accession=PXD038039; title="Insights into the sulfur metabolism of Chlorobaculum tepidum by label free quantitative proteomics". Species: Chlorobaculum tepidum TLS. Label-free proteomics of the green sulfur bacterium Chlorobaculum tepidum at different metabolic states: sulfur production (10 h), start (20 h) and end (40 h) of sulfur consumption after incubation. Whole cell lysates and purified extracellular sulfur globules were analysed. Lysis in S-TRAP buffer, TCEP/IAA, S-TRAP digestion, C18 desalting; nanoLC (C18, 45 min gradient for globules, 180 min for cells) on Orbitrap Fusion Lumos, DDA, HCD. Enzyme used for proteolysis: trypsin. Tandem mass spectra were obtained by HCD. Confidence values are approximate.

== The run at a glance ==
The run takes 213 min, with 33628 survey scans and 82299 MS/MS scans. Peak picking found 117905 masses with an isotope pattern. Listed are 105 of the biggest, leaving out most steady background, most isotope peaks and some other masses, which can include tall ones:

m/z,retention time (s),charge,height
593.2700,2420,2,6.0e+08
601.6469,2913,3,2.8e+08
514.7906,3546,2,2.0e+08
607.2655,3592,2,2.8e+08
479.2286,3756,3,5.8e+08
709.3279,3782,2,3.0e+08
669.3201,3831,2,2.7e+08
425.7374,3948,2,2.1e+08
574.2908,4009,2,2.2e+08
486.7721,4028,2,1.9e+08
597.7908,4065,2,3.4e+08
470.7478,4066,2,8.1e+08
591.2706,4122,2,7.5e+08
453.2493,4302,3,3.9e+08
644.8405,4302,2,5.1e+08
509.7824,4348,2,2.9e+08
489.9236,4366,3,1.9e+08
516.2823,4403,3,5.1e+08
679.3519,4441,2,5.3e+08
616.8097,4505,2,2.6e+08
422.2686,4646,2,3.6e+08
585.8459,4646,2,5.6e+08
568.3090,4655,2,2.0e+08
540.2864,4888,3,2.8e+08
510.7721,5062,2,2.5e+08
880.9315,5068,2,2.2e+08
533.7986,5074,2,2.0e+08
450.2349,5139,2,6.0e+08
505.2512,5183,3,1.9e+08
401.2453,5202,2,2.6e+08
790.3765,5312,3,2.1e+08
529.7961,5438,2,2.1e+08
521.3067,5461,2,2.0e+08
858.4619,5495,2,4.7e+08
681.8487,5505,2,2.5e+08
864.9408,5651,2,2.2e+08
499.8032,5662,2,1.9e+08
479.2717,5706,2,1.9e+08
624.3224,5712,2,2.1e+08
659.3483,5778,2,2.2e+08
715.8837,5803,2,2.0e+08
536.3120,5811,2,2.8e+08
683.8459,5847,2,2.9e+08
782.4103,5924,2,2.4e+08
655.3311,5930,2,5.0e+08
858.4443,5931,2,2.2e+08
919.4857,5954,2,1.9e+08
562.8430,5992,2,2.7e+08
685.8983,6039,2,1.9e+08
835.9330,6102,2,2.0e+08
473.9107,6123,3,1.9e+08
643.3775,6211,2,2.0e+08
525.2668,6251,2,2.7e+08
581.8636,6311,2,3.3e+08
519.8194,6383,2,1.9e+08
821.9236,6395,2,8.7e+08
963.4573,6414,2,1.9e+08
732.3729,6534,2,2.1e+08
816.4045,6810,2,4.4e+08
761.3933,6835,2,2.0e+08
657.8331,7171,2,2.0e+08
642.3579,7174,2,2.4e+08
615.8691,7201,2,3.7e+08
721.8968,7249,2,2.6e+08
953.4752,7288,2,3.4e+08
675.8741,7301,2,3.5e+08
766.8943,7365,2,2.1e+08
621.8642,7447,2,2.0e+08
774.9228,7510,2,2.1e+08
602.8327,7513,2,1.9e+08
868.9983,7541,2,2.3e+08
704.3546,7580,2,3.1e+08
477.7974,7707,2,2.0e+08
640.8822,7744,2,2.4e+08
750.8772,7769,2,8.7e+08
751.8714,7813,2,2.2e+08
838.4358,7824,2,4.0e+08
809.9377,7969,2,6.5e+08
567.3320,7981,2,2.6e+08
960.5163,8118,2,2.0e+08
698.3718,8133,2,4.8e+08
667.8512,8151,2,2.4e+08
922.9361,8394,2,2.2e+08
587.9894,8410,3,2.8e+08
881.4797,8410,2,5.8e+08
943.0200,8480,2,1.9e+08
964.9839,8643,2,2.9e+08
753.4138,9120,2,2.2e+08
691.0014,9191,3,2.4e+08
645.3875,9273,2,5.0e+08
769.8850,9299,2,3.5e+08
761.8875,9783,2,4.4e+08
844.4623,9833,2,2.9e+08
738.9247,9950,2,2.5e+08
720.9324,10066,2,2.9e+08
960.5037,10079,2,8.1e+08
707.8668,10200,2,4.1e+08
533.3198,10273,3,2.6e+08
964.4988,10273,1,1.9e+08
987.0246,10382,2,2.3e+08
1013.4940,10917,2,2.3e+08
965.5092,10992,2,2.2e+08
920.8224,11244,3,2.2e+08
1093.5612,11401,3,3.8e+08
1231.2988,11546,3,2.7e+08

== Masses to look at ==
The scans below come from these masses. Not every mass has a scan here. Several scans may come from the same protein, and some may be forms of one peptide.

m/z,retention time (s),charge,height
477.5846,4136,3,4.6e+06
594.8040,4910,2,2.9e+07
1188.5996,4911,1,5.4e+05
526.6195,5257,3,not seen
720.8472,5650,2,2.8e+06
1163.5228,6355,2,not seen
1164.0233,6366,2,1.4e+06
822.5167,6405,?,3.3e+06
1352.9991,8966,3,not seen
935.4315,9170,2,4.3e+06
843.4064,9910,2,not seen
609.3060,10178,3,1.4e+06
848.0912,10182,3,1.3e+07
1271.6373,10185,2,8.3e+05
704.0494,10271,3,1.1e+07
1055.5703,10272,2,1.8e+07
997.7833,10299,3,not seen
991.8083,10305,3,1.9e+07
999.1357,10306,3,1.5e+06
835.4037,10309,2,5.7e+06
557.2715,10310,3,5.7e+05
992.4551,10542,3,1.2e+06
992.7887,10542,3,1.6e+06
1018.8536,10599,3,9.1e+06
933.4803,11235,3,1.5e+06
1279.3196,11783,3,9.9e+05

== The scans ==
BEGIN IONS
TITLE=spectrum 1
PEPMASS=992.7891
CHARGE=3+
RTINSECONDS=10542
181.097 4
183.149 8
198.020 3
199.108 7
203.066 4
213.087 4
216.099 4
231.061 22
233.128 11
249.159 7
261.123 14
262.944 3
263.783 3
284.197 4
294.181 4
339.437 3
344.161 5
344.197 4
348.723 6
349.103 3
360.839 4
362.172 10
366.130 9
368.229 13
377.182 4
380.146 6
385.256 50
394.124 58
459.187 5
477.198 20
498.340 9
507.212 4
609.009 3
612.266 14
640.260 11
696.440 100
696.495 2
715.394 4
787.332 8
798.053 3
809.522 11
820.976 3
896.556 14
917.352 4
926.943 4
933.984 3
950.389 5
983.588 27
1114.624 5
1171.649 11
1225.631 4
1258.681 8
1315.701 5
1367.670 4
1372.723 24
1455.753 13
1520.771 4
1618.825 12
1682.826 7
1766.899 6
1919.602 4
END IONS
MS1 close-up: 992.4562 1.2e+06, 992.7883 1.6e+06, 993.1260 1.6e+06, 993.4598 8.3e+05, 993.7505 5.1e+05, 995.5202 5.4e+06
Top hit: DDYIPYTDYFYM[Oxidation]GGSGMSSLPTIPLR with an M+1 precursor - high, 99%
From: Outer membrane protein assembly factor BamA (CT0266, Q8KFQ6)
Peak labels: y3 385.256, y4 498.340, y6 696.440, y6++ 348.723, y7 809.522, y8 896.556, y9 983.588, y10 1114.624, y11 1171.649, y12 1258.681, y13 1315.701, y14 1372.723, y16 1682.826, b2 231.061, b3 394.124, b4 507.212, y3-NH3 368.229, y15-CH4SO 1455.753, y16-CH4SO 1618.825, a2 203.066, a3 366.130, internal PT-H2O 181.097, internal PT 199.108, internal PY-CO 233.128, internal PY 261.123, internal PYT-H2O 344.161, internal PYT 362.172, internal YTD 380.146, internal PYTD 477.198, internal PYTDY 640.260, internal PYTDYF 787.332

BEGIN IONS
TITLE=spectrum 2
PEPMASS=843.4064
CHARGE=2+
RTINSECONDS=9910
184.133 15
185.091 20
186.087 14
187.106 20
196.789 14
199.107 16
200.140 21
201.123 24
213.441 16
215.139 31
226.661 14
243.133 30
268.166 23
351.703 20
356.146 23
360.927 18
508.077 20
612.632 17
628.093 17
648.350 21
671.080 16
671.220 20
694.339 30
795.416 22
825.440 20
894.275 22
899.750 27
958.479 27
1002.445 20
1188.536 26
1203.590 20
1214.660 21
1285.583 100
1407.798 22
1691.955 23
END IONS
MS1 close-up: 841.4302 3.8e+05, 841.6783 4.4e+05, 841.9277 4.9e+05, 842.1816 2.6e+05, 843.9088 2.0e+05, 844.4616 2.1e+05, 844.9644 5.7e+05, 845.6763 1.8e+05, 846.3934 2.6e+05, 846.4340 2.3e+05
Top hit: LTWPDDYFAISW[Oxidation]R - very low, 35%
From: Outer membrane protein assembly factor BamA (CT0266, Q8KFQ6), if the peptide is right
Peak labels: y5 648.350, y6 795.416, y7 958.479, y9 1188.536, y10 1285.583, b2 215.139

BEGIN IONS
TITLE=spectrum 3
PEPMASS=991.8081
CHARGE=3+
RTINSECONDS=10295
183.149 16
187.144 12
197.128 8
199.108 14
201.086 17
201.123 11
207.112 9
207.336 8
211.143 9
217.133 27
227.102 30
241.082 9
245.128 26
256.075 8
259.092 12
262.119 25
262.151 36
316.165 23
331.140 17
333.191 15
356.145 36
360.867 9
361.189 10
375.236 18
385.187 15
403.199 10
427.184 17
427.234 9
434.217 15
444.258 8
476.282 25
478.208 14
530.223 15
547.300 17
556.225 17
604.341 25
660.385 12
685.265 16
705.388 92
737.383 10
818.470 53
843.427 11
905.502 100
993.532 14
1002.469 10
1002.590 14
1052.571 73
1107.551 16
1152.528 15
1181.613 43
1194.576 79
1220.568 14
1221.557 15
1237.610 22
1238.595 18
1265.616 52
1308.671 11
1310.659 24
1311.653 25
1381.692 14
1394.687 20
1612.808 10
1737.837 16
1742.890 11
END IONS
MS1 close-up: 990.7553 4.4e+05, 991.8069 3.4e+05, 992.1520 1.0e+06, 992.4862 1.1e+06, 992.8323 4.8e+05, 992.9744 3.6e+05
Top hit: GGFVSFLNETNAPEEAEEFSITQTISR - high, 99%
From: Outer membrane protein assembly factor BamA (CT0266, Q8KFQ6)
Peak labels: y2 262.151, y3 375.236, y4 476.282, y5 604.341, y6 705.388, y7 818.470, y8 905.502, y9 1052.571, y10 1181.613, y11 1310.659, y12 1381.692, b3 262.119, b4 361.189, b12-NH3 1220.568, a4 333.191, internal PE-CO 199.108, internal EA 201.086, internal SI 201.123, internal PE 227.102, internal EE-H2O 241.082, internal EE 259.092, internal PEE 356.145, internal APEE 427.184, internal PEEAE 556.225, internal PEEAEE 685.265, y11 M+1 1311.653
Further peaks fit a co-eluting peptide: LTAWELEHDGIPFASISDSSSAILMQR (3+, m/z 992.16): y3 434.217, y4 547.300, y5 660.385, b7 843.427, y10 1107.551, b10 1152.528, y11 1194.576, b11 1265.616, y13 1394.687, y15 1612.808

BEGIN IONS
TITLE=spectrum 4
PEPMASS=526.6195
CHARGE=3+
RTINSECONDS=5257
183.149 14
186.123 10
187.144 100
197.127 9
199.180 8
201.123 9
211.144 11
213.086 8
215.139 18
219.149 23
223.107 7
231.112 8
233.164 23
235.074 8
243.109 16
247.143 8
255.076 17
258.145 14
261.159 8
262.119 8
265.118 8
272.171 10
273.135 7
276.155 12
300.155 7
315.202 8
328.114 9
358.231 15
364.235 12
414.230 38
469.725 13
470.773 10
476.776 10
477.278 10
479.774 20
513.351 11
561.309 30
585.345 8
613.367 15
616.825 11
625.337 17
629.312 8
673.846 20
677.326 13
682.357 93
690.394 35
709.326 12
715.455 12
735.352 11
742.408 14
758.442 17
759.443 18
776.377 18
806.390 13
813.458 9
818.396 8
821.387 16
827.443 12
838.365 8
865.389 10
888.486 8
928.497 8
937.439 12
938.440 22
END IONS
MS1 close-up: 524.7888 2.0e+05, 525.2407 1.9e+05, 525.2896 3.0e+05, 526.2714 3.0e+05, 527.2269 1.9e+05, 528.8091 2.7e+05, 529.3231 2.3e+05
Top hit: TINQYGADITIGRR - fairly high, 90%
From: Outer membrane protein assembly factor BamA (CT0266, Q8KFQ6)
Peak labels: y6 715.455, y6++ 358.231, y9++ 479.774, y10++ 561.309, y11++ 625.337, y12++ 682.357, b2 215.139, b6 677.326, y5-NH3 585.345, y7-NH3 813.458, y9-H2O++ 470.773, y11-NH3++ 616.825, y12-NH3++ 673.846, b2-H2O 197.127, a2 187.144, internal ADI 300.155

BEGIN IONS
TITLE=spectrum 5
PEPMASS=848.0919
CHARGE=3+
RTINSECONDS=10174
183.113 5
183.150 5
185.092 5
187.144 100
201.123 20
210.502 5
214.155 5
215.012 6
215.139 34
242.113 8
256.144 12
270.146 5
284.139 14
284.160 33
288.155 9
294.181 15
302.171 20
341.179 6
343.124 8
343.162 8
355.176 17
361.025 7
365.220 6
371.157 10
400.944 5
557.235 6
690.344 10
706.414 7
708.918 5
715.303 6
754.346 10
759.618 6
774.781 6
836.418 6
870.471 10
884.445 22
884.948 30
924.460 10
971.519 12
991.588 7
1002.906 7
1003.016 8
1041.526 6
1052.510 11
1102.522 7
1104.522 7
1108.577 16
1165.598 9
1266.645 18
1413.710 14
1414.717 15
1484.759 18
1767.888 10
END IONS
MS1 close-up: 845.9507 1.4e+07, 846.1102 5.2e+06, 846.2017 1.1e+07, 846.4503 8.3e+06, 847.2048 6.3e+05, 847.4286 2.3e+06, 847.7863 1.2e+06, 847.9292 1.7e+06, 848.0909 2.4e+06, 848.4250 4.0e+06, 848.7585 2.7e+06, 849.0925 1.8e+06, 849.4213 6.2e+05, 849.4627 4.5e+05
Top hit: TLSLSASDPWAFGTHTSLGFTAFK - fairly high, 90%
From: Outer membrane protein assembly factor BamA (CT0266, Q8KFQ6)
Peak labels: y2 294.181, y3 365.220, y3++ 183.113, y8 870.471, y9 971.519, y10 1108.577, y12 1266.645, y13 1413.710, y14 1484.759, y16 1767.888, y16++ 884.445, b2 215.139, b3 302.171, b3-H2O 284.160, a2 187.144, internal LS 201.123, internal PW-CO 256.144, internal SLS-H2O 270.146, internal PW 284.139, internal SLS 288.155, internal PWA 355.176, internal ASDP 371.157, y16++ M+1 884.948, y13 M+1 1414.717
Further peaks fit a co-eluting peptide: HLGFPASVDQLPIGEIDPM[Oxidation]FSEK (3+, m/z 848.43): y6 754.346, b9 924.460, b10 1052.510, b11 1165.598

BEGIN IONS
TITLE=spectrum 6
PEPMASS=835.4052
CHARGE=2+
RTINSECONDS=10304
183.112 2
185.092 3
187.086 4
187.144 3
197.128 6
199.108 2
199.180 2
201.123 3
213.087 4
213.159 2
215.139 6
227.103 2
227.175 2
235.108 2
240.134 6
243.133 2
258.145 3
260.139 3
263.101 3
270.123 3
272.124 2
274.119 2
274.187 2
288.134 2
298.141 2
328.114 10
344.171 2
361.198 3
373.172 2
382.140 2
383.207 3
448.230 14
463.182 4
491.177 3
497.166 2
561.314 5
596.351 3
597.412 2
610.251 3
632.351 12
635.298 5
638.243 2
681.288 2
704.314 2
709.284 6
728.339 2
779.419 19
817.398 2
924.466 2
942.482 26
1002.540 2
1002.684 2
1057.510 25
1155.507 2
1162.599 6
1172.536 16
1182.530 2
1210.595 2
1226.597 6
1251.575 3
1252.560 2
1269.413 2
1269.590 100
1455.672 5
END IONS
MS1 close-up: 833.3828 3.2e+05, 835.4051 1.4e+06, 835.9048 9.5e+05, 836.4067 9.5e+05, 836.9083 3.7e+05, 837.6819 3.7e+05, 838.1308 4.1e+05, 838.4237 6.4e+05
Top hit: LTWPDDYFAISWR - high, 99%
From: Outer membrane protein assembly factor BamA (CT0266, Q8KFQ6)
Peak labels: y2 361.198, y3 448.230, y4 561.314, y5 632.351, y6 779.419, y7 942.482, y8 1057.510, y9 1172.536, y10 1269.590, y10++ 635.298, y11 1455.672, b2 215.139, y2-NH3 344.171, y7-H2O 924.466, y9-NH3 1155.507, y10-H2O 1251.575, y10-NH3 1252.560, b2-H2O 197.128, b3-H2O 383.207, a2 187.144, internal IS-H2O 183.112, internal PD-CO 185.092, internal IS 201.123, internal PD 213.087, internal TW-CO 260.139, internal TW-H2O 270.123, internal SW 274.119, internal TW 288.134, internal PDD 328.114, internal PDDY 491.177, internal PDDYF 638.243, internal PDDYFA 709.284

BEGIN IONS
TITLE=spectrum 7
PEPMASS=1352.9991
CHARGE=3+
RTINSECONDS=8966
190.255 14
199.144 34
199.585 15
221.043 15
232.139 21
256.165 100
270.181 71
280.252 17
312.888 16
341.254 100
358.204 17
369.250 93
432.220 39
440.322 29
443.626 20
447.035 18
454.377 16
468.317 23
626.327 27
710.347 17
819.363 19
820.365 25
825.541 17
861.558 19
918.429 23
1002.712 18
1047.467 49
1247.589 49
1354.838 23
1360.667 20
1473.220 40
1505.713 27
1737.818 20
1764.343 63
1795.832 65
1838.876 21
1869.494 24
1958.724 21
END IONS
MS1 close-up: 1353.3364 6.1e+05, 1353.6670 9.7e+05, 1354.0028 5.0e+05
Top hit: unidentified

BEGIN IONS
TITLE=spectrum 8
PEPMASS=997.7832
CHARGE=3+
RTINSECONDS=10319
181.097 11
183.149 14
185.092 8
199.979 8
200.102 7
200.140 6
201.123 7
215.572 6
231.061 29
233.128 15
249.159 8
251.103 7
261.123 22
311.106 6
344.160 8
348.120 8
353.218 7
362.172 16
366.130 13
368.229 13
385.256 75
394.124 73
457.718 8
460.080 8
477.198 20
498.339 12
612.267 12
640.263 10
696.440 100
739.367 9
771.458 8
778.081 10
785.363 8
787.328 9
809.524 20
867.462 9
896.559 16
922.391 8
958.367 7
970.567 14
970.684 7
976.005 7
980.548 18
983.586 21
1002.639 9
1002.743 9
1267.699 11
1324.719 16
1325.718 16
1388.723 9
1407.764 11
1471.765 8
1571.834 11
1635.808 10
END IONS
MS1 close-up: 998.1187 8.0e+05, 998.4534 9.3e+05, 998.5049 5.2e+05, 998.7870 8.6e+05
Top hit: DDYIPYTDYFYM[Oxidation]GGSGM[Oxidation]SSLPTIPLR - fairly high, 90%
From: Outer membrane protein assembly factor BamA (CT0266, Q8KFQ6)
Peak labels: y3 385.256, y4 498.339, y6 696.440, y7 809.524, y8 896.559, y9 983.586, y14 1388.723, b2 231.061, b3 394.124, y3-NH3 368.229, y13-CH4SO 1267.699, y14-CH4SO 1324.719, y15-CH4SO 1471.765, a3 366.130, internal SL 201.123, internal PY-CO 233.128, internal PY 261.123, internal YM[Oxidation] 311.106, internal PYT-H2O 344.160, internal PYT 362.172, internal PYTD 477.198, internal PYTDY 640.263, internal PYTDYF 787.328, y14-CH4SO M+1 1325.718

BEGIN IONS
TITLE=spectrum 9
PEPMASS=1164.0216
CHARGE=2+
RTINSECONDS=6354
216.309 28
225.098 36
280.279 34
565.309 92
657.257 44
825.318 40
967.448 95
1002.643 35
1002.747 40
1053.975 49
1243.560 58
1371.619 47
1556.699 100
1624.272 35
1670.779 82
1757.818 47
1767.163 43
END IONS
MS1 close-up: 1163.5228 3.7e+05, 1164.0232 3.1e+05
Top hit: GYPDHSLGQQFEGETDLYGGR with an M+1 precursor - fairly high, 85%; alternatively GYPDHSLGQ[Deamidated]QFEGETDLYGGR - very low, 5%
Deamidation and a 13C precursor both add about 1 Da.
From: Outer membrane protein assembly factor BamA (CT0266, Q8KFQ6)
Peak labels, taking the likeliest candidate: y5 565.309, y9 967.448, y11 1243.560, y12 1371.619, y14 1556.699, b6 657.257, internal HS 225.098

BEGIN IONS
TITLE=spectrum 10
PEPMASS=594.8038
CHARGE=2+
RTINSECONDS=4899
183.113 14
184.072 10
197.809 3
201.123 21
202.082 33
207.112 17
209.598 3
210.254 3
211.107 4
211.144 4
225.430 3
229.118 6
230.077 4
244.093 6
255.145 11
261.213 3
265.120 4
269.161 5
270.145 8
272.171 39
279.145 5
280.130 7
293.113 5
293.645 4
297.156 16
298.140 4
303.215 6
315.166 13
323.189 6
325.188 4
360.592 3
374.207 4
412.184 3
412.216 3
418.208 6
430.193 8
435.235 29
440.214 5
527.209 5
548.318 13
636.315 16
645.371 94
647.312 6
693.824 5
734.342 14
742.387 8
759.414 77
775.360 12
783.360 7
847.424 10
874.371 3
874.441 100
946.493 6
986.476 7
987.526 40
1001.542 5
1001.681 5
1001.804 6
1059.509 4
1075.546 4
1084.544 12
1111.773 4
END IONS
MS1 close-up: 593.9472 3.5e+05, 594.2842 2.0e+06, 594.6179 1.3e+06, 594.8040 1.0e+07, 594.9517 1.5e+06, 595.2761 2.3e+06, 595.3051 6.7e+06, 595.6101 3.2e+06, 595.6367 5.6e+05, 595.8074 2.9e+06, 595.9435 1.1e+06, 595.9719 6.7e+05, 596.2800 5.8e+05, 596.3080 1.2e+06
Top hit: NSIDNPIYPR - high, 99%
From: Outer membrane protein assembly factor BamA (CT0266, Q8KFQ6)
Peak labels: y2 272.171, y3 435.235, y4 548.318, y5 645.371, y5++ 323.189, y6 759.414, y7 874.441, y8 987.526, b2 202.082, b3 315.166, b4 430.193, y2-NH3 255.145, y3-NH3 418.208, y6-NH3 742.387, b2-H2O 184.072, b3-H2O 297.156, b3-NH3 298.140, b4-H2O 412.184, b5-NH3 527.209, internal SI-H2O 183.113, internal SI 201.123, internal PI 211.144, internal ID 229.118, internal DN 230.077, internal NPI 325.188, internal PIY 374.207, internal IDNP 440.214

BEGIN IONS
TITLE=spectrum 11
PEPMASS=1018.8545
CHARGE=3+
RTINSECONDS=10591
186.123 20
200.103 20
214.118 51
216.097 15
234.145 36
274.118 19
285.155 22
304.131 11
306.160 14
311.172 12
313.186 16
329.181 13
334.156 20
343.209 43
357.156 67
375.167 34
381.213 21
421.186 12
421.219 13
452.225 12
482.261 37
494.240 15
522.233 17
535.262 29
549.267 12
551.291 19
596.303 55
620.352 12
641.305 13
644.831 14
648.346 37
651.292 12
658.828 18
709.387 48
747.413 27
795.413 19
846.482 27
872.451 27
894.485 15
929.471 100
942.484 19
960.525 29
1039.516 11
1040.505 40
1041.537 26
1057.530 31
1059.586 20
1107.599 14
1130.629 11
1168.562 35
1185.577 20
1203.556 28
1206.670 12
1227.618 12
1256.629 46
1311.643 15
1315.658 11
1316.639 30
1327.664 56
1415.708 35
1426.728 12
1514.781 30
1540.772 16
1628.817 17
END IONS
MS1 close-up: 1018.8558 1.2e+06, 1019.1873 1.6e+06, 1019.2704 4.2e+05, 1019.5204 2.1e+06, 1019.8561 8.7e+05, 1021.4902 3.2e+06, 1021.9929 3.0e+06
Top hit: TSWFFPVSHNLVVNVAAQQGYLNTFSK - high, 99%
From: Outer membrane protein assembly factor BamA (CT0266, Q8KFQ6)
Peak labels: y2 234.145, y3 381.213, y4 482.261, y5 596.303, y6 709.387, y7 872.451, y8 929.471, y9 1057.530, y11 1256.629, y12 1327.664, y13 1426.728, y14 1540.772, b3 375.167, b4 522.233, b10 1203.556, b11 1316.639, b11++ 658.828, b12 1415.708, b13 1514.781, b14 1628.817, y9-H2O 1039.516, y9-NH3 1040.505, y10-NH3 1168.562, b3-H2O 357.156, b5-H2O 651.292, a4 494.240, internal VN-CO 186.123, internal AQ 200.103, internal VN 214.118, internal NT 216.097, internal SW 274.118, internal NVA 285.155, internal WF-CO 306.160, internal LNT-H2O 311.172, internal VVN 313.186, internal LNT 329.181, internal WF 334.156, internal SWF 421.186, internal PVSH 421.219, internal SHNL 452.225, internal PVSHN 535.262, internal PVSHNL 648.346

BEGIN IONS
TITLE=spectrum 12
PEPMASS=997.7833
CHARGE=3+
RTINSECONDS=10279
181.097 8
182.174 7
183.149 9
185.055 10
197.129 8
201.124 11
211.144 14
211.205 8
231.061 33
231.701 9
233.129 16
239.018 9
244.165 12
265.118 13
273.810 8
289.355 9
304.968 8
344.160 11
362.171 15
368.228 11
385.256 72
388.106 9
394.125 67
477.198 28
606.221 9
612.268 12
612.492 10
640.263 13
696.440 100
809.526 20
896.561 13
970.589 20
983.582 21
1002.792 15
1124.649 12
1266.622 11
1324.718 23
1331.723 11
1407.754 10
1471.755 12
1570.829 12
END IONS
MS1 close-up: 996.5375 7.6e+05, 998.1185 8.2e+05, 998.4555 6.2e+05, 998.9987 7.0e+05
The same precursor as scan 8. The peaks in common include scan 8's b2, b3, y3, y6, y7, y8 and y9.
Top hit: DDYIPYTDYFYM[Oxidation]GGSGM[Oxidation]SSLPTIPLR - fairly high, 90%
From: Outer membrane protein assembly factor BamA (CT0266, Q8KFQ6)
Peak labels: y3 385.256, y6 696.440, y7 809.526, y8 896.561, y9 983.582, b2 231.061, b3 394.125, y3-NH3 368.228, y14-CH4SO 1324.718, y15-CH4SO 1471.755, internal IP-CO 183.149, internal SL 201.124, internal IP 211.144, internal YT 265.118, internal PYT-H2O 344.160, internal PYT 362.171, internal PYTD 477.198, internal PYTDY 640.263

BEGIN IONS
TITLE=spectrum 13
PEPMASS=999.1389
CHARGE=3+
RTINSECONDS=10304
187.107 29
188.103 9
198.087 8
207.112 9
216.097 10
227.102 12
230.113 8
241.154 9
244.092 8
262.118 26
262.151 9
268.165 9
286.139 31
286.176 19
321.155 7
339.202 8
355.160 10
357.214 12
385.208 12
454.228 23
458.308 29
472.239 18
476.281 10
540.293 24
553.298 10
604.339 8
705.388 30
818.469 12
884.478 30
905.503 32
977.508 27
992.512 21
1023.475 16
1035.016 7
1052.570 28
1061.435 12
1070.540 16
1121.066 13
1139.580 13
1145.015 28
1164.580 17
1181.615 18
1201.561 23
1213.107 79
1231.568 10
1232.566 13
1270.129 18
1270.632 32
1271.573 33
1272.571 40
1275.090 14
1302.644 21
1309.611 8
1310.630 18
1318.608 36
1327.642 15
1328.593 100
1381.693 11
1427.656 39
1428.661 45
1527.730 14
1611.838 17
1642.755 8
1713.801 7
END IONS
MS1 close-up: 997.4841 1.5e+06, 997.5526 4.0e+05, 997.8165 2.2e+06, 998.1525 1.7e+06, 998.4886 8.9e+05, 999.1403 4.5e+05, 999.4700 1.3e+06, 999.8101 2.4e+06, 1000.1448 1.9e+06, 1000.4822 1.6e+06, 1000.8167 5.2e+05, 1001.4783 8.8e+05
Top hit: GGFVSFLNETNAPEEAEEFSITQTISR plus a sodium ion in place of a proton (+21.982 Da), site not determined - low, 40%
From: Outer membrane protein assembly factor BamA (CT0266, Q8KFQ6), if the peptide is right
Peak labels: y2 262.151, y4 476.281, y5 604.339, y6 705.388, y7 818.469, y8 905.503, y9 1052.570, y10 1181.615, y12 1381.693, b3 262.118, y10-NH3 1164.580

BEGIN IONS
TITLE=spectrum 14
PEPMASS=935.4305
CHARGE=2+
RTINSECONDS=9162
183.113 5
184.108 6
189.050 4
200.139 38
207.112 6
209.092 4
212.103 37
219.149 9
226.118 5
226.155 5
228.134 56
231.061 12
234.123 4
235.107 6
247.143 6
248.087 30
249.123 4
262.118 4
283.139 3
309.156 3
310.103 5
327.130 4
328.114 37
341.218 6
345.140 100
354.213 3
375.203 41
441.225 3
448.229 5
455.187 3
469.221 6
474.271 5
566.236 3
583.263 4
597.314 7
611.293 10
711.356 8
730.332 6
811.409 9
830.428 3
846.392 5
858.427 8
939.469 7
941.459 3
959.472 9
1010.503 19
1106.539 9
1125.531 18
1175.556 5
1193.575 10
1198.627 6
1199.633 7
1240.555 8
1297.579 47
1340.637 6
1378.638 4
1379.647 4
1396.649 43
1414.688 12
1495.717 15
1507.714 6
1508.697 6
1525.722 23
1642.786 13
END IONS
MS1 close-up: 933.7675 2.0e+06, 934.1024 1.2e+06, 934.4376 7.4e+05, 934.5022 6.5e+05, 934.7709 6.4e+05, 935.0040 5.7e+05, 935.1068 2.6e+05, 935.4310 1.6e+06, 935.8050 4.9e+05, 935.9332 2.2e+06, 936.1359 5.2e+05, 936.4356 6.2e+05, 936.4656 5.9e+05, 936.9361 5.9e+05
Top hit: KPQGWNFTFSFGQPND - high, 99%
From: Outer membrane protein assembly factor BamA (CT0266, Q8KFQ6)
Peak labels: y2 248.087, y3 345.140, b2 226.155, b3 354.213, b5 597.314, b6 711.356, b7 858.427, b8 959.472, b9 1106.539, b10 1193.575, b11 1340.637, b13 1525.722, y2-NH3 231.061, y3-H2O 327.130, y3-NH3 328.114, y4-H2O 455.187, b8-H2O 941.459, b10-H2O 1175.556, b12-H2O 1379.647, b13-H2O 1507.714, b13-NH3 1508.697, a7 830.428, internal PQG 283.139, internal PQGW 469.221, internal PQGWN 583.263, internal PQGWNF 730.332
Further peaks fit a co-eluting peptide: NIFVVGDDAQSIYSWR (2+, m/z 935.46): b2 228.134, b3 375.203, y3 448.229, b4 474.271, y4 611.293, y6 811.409, y7 939.469, y8 1010.503, y9 1125.531, y10 1240.555, y11 1297.579, y12 1396.649, y13 1495.717, y14 1642.786

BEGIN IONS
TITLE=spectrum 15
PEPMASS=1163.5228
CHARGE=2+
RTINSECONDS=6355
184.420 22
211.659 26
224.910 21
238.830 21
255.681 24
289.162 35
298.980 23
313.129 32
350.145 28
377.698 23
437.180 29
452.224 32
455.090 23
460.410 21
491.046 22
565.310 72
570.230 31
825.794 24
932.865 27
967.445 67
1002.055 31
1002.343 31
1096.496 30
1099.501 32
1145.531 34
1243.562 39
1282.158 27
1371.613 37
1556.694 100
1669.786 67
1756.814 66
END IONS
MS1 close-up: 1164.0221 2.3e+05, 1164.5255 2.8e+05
Top hit: GYPDHSLGQQFEGETDLYGGR - high, 99%
From: Outer membrane protein assembly factor BamA (CT0266, Q8KFQ6)
Peak labels: y3 289.162, y4 452.224, y5 565.310, y9 967.445, y10 1096.496, y11 1243.562, y12 1371.613, y14 1556.694, y15 1669.786, y16 1756.814, b5 570.230, internal PDH 350.145, internal PDHS 437.180

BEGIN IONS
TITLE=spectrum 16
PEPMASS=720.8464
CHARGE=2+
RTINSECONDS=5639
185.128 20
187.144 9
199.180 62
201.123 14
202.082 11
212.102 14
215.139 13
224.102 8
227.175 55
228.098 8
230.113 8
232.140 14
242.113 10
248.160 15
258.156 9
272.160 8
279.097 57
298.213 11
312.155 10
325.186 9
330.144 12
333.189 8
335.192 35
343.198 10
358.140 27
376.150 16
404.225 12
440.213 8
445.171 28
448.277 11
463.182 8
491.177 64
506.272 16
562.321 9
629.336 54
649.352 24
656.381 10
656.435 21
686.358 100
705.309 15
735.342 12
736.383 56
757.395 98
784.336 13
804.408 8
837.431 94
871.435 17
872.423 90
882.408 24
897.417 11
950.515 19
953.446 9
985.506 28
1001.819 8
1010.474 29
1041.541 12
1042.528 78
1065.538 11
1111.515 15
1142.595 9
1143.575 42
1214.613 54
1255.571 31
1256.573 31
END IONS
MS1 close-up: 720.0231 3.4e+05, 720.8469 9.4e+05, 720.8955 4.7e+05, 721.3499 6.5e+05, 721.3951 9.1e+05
Top hit: [Gln->pyro-Glu]-QTYDLTSSNLSTK - high, 99%
From: Outer membrane protein assembly factor BamA (CT0266, Q8KFQ6)
Peak labels: y2 248.160, y3 335.192, y4 448.277, y5 562.321, y6 649.352, y7 736.383, y8 837.431, y9 950.515, y10 1065.538, b3 376.150, b4 491.177, b6 705.309, b3-H2O 358.140, a4 463.182

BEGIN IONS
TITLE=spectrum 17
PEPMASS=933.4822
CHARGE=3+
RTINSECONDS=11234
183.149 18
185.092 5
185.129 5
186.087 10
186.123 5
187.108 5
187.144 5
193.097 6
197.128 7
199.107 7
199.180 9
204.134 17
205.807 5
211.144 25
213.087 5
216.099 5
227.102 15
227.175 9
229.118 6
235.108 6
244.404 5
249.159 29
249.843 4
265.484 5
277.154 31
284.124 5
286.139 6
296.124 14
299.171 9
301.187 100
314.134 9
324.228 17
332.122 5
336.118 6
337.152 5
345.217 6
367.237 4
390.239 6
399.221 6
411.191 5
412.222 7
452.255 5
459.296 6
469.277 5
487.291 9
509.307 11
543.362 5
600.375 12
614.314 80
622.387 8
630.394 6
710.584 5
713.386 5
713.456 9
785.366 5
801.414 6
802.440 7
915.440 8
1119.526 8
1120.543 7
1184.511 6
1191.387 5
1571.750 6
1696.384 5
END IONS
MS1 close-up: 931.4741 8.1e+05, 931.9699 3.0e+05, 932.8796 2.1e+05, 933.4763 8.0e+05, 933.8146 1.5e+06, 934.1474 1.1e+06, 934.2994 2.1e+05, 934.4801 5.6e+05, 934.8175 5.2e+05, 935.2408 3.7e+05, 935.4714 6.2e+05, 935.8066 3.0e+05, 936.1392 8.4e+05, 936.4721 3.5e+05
Top hit: LYLPIIGQIGIDYGYGFDSVPSEPGK - fairly high, 90%
From: Outer membrane protein assembly factor BamA (CT0266, Q8KFQ6)
Peak labels: y2 204.134, y3 301.187, y6 614.314, y7 713.386, y9 915.440, y11 1119.526, b2 277.154, b3 390.239, b4 487.291, b5 600.375, b6 713.456, y2-H2O 186.123, y2-NH3 187.108, y4-H2O 412.222, b4-H2O 469.277, a2 249.159, a4 459.296, internal LP-CO 183.149, internal PS 185.092, internal GQ 186.087, internal VP 197.128, internal EP-CO 199.107, internal II-CO 199.180, internal LP 211.144, internal EP 227.102, internal II 227.175, internal ID 229.118, internal EPG 284.124, internal GID 286.139, internal PSE-H2O 296.124, internal IGQ 299.171, internal PSE 314.134, internal LPI 324.228, internal DYG 336.118, internal IGID 399.221, internal PIIGQ 509.307, internal PIIGQI 622.387

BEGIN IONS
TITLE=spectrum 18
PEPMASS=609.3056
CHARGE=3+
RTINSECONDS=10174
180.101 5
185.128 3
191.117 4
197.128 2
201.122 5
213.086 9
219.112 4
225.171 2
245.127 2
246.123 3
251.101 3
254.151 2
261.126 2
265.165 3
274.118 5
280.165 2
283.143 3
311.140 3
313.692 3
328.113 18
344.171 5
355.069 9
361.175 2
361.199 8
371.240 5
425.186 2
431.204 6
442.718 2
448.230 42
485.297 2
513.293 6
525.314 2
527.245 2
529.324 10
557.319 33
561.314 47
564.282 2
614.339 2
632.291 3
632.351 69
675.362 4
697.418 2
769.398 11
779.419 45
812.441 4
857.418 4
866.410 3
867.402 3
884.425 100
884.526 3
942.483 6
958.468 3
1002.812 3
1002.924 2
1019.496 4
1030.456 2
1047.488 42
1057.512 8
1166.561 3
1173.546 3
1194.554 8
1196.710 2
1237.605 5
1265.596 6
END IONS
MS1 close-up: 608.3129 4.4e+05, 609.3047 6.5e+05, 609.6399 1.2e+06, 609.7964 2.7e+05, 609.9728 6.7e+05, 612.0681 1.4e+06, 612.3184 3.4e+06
Compared with scan 6, the neutral mass is about 156.10 Da heavier. Recurring here: that scan's y2, y3, y4, y5, y6, y7 and y8. Moved by the same mass: that scan's b2 to 371.240 (b3 here).
Top hit: RLTWPDDYFAISWR - high, 99%
From: Outer membrane protein assembly factor BamA (CT0266, Q8KFQ6)
Peak labels: y2 361.199, y3 448.230, y4 561.314, y5 632.351, y6 779.419, y7 942.483, y8 1057.512, b3 371.240, b4 557.319, b6 769.398, b7 884.425, b7++ 442.718, b8 1047.488, b9 1194.554, b10 1265.596, y2-NH3 344.171, y3-NH3 431.204, y5-H2O 614.339, b7-H2O 866.410, b7-NH3 867.402, b8-NH3 1030.456, a4 529.324, a8 1019.496, a9 1166.561, a10 1237.605, internal AI 185.128, internal FA-CO 191.117, internal IS 201.122, internal PD 213.086, internal FA 219.112, internal SW-CO 246.123, internal SW 274.118, internal YF-CO 283.143, internal YF 311.140, internal PDD 328.113

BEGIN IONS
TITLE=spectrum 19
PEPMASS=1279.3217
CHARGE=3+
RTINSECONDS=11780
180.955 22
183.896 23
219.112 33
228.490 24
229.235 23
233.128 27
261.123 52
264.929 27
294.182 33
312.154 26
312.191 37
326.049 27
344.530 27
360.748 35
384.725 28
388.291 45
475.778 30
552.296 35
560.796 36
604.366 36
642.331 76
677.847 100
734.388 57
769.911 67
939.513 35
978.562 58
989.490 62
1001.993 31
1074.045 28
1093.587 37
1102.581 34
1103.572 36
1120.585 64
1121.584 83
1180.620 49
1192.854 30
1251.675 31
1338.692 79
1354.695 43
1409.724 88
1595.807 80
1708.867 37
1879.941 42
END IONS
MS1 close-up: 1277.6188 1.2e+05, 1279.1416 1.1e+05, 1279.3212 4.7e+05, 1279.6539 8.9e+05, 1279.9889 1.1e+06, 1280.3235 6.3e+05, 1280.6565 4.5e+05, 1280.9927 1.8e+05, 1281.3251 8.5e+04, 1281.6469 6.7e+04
Top hit: YPLTLSSSASIYALAFAEAGNLWASASDFNLTDLKK - fairly high, 90%
From: Outer membrane protein assembly factor BamA (CT0266, Q8KFQ6)
Peak labels: y3 388.291, y5 604.366, y8 978.562, y9 1093.587, y10 1180.620, y12 1338.692, y13 1409.724, y14 1595.807, y17 1879.941, b2 261.123, b11 1120.585, b13 1354.695, b10-H2O 989.490, b11-H2O 1102.581, a2 233.128, internal AF 219.112, internal PLT-H2O 294.182, internal PLT 312.191, b11 M+1 1121.584

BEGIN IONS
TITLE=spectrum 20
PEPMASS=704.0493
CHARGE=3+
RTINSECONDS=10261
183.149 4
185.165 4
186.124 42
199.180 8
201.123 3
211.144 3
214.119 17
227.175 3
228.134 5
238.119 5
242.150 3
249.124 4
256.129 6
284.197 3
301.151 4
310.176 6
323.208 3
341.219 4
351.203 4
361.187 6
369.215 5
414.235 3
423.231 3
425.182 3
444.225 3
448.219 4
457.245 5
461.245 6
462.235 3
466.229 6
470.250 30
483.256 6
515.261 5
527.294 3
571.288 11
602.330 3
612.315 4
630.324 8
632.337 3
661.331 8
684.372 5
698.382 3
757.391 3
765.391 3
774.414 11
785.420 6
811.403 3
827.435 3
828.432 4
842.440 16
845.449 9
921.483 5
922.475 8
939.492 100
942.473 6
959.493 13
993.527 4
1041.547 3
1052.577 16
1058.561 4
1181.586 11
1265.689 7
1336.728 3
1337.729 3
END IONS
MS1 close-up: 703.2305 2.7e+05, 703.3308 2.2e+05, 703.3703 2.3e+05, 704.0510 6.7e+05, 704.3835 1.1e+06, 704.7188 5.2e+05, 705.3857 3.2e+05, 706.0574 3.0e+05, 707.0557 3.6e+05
Top hit: NVFTAQLAGGVLPGTINFYK - high, 99%
From: Outer membrane protein assembly factor BamA (CT0266, Q8KFQ6)
Peak labels: y2 310.176, y3 457.245, y4 571.288, y5 684.372, y6 785.420, y7 842.440, y8 939.492, y8++ 470.250, y9 1052.577, y12 1265.689, y13 1336.728, b2 214.119, b3 361.187, b4 462.235, b6 661.331, b7 774.414, b8 845.449, b10 959.493, b11 1058.561, y8-H2O 921.483, y8-NH3 922.475, y8-H2O++ 461.245, b4-H2O 444.225, b5-H2O 515.261, b7-NH3 757.391, b8-H2O 827.435, b8-NH3 828.432, b10-NH3 942.473, a2 186.124, internal LP-CO 183.149, internal LP 211.144, internal IN 228.134, internal PGT-H2O 238.119, internal QL 242.150, internal FT 249.124, internal PGT 256.129, internal TAQ 301.151, internal LPGT 369.215, internal TAQL 414.235, internal NFY 425.182, internal FTAQ 448.219, internal PGTIN 483.256, internal PGTINF 630.324, y13 M+1 1337.729

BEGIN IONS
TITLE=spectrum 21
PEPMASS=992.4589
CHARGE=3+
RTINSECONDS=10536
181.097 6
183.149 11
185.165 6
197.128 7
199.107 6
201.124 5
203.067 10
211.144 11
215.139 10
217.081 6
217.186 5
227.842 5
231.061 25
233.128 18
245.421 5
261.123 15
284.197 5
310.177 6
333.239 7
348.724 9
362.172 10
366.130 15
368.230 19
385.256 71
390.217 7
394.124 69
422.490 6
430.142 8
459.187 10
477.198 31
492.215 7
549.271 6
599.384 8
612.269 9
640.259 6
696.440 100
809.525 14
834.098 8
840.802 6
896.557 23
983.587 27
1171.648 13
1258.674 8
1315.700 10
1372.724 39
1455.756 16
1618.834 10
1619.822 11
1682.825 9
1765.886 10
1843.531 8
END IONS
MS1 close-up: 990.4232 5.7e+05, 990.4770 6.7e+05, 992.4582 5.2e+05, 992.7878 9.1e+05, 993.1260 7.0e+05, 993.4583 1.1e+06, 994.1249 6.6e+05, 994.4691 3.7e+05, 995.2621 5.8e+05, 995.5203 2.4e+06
Relative to scan 8, this peptide measures about 15.97 Da lighter. The peaks in common include scan 8's b2, b3, y3, y6, y7, y8 and y9. Shifted by that mass: that scan's y14 to 1372.724.
Top hit: DDYIPYTDYFYM[Oxidation]GGSGMSSLPTIPLR - high, 99%
From: Outer membrane protein assembly factor BamA (CT0266, Q8KFQ6)
Peak labels: y3 385.256, y5 599.384, y6 696.440, y6++ 348.724, y7 809.525, y8 896.557, y9 983.587, y11 1171.648, y12 1258.674, y13 1315.700, y14 1372.724, y16 1682.825, b2 231.061, b3 394.124, y3-NH3 368.230, y15-CH4SO 1455.756, y16-CH4SO 1618.834, y17-CH4SO 1765.886, a2 203.067, a3 366.130, internal PT-H2O 181.097, internal IP-CO 183.149, internal TI-H2O 197.128, internal PT 199.107, internal SL 201.124, internal IP 211.144, internal TI 215.139, internal TD 217.081, internal PY-CO 233.128, internal PY 261.123, internal PYT 362.172, internal PYTD 477.198, internal PYTDY 640.259

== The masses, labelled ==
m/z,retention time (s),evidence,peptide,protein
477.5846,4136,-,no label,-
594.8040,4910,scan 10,NSIDNPIYPR,Outer membrane protein assembly factor BamA (Q8KFQ6)
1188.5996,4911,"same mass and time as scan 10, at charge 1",NSIDNPIYPR,Outer membrane protein assembly factor BamA (Q8KFQ6)
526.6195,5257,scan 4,TINQYGADITIGRR,Outer membrane protein assembly factor BamA (Q8KFQ6)
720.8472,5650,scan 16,[Gln->pyro-Glu]-QTYDLTSSNLSTK,Outer membrane protein assembly factor BamA (Q8KFQ6)
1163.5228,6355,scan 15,GYPDHSLGQQFEGETDLYGGR,Outer membrane protein assembly factor BamA (Q8KFQ6)
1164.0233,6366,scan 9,GYPDHSLGQQFEGETDLYGGR with an M+1 precursor,Outer membrane protein assembly factor BamA (Q8KFQ6)
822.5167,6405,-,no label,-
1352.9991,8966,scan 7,no label,-
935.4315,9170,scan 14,KPQGWNFTFSFGQPND,Outer membrane protein assembly factor BamA (Q8KFQ6)
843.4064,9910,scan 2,LTWPDDYFAISW[Oxidation]R (only a guess),"Outer membrane protein assembly factor BamA (Q8KFQ6), if the peptide is right"
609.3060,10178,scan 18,RLTWPDDYFAISWR,Outer membrane protein assembly factor BamA (Q8KFQ6)
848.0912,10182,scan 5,TLSLSASDPWAFGTHTSLGFTAFK,Outer membrane protein assembly factor BamA (Q8KFQ6)
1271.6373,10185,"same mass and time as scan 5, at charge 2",TLSLSASDPWAFGTHTSLGFTAFK,Outer membrane protein assembly factor BamA (Q8KFQ6)
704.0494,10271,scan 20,NVFTAQLAGGVLPGTINFYK,Outer membrane protein assembly factor BamA (Q8KFQ6)
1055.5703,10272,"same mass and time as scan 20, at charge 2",NVFTAQLAGGVLPGTINFYK,Outer membrane protein assembly factor BamA (Q8KFQ6)
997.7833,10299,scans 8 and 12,DDYIPYTDYFYM[Oxidation]GGSGM[Oxidation]SSLPTIPLR,Outer membrane protein assembly factor BamA (Q8KFQ6)
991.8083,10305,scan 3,GGFVSFLNETNAPEEAEEFSITQTISR,Outer membrane protein assembly factor BamA (Q8KFQ6)
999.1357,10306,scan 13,GGFVSFLNETNAPEEAEEFSITQTISR with a sodium ion in place of a proton (+21.982 Da); the site is not settled (only a guess),"Outer membrane protein assembly factor BamA (Q8KFQ6), if the peptide is right"
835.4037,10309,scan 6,LTWPDDYFAISWR,Outer membrane protein assembly factor BamA (Q8KFQ6)
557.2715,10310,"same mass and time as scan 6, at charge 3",LTWPDDYFAISWR,Outer membrane protein assembly factor BamA (Q8KFQ6)
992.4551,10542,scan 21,DDYIPYTDYFYM[Oxidation]GGSGMSSLPTIPLR,Outer membrane protein assembly factor BamA (Q8KFQ6)
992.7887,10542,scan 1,DDYIPYTDYFYM[Oxidation]GGSGMSSLPTIPLR with an M+1 precursor,Outer membrane protein assembly factor BamA (Q8KFQ6)
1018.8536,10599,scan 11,TSWFFPVSHNLVVNVAAQQGYLNTFSK,Outer membrane protein assembly factor BamA (Q8KFQ6)
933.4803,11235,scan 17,LYLPIIGQIGIDYGYGFDSVPSEPGK,Outer membrane protein assembly factor BamA (Q8KFQ6)
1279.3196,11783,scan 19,YPLTLSSSASIYALAFAEAGNLWASASDFNLTDLKK,Outer membrane protein assembly factor BamA (Q8KFQ6)

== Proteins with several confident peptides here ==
- Scans 1, 3, 4, 5, 6, 8, 9, 10, 11, 12, 14, 15, 16, 17, 18, 19, 20 and 21: 14 peptides of Outer membrane protein assembly factor BamA (CT0266, Q8KFQ6). These scans cover residues 530-553, 556-595, 603-639, 644-663, 668-741, 752-787 and 795-836 of its 836 residues. Scans 2 and 13 may belong here too.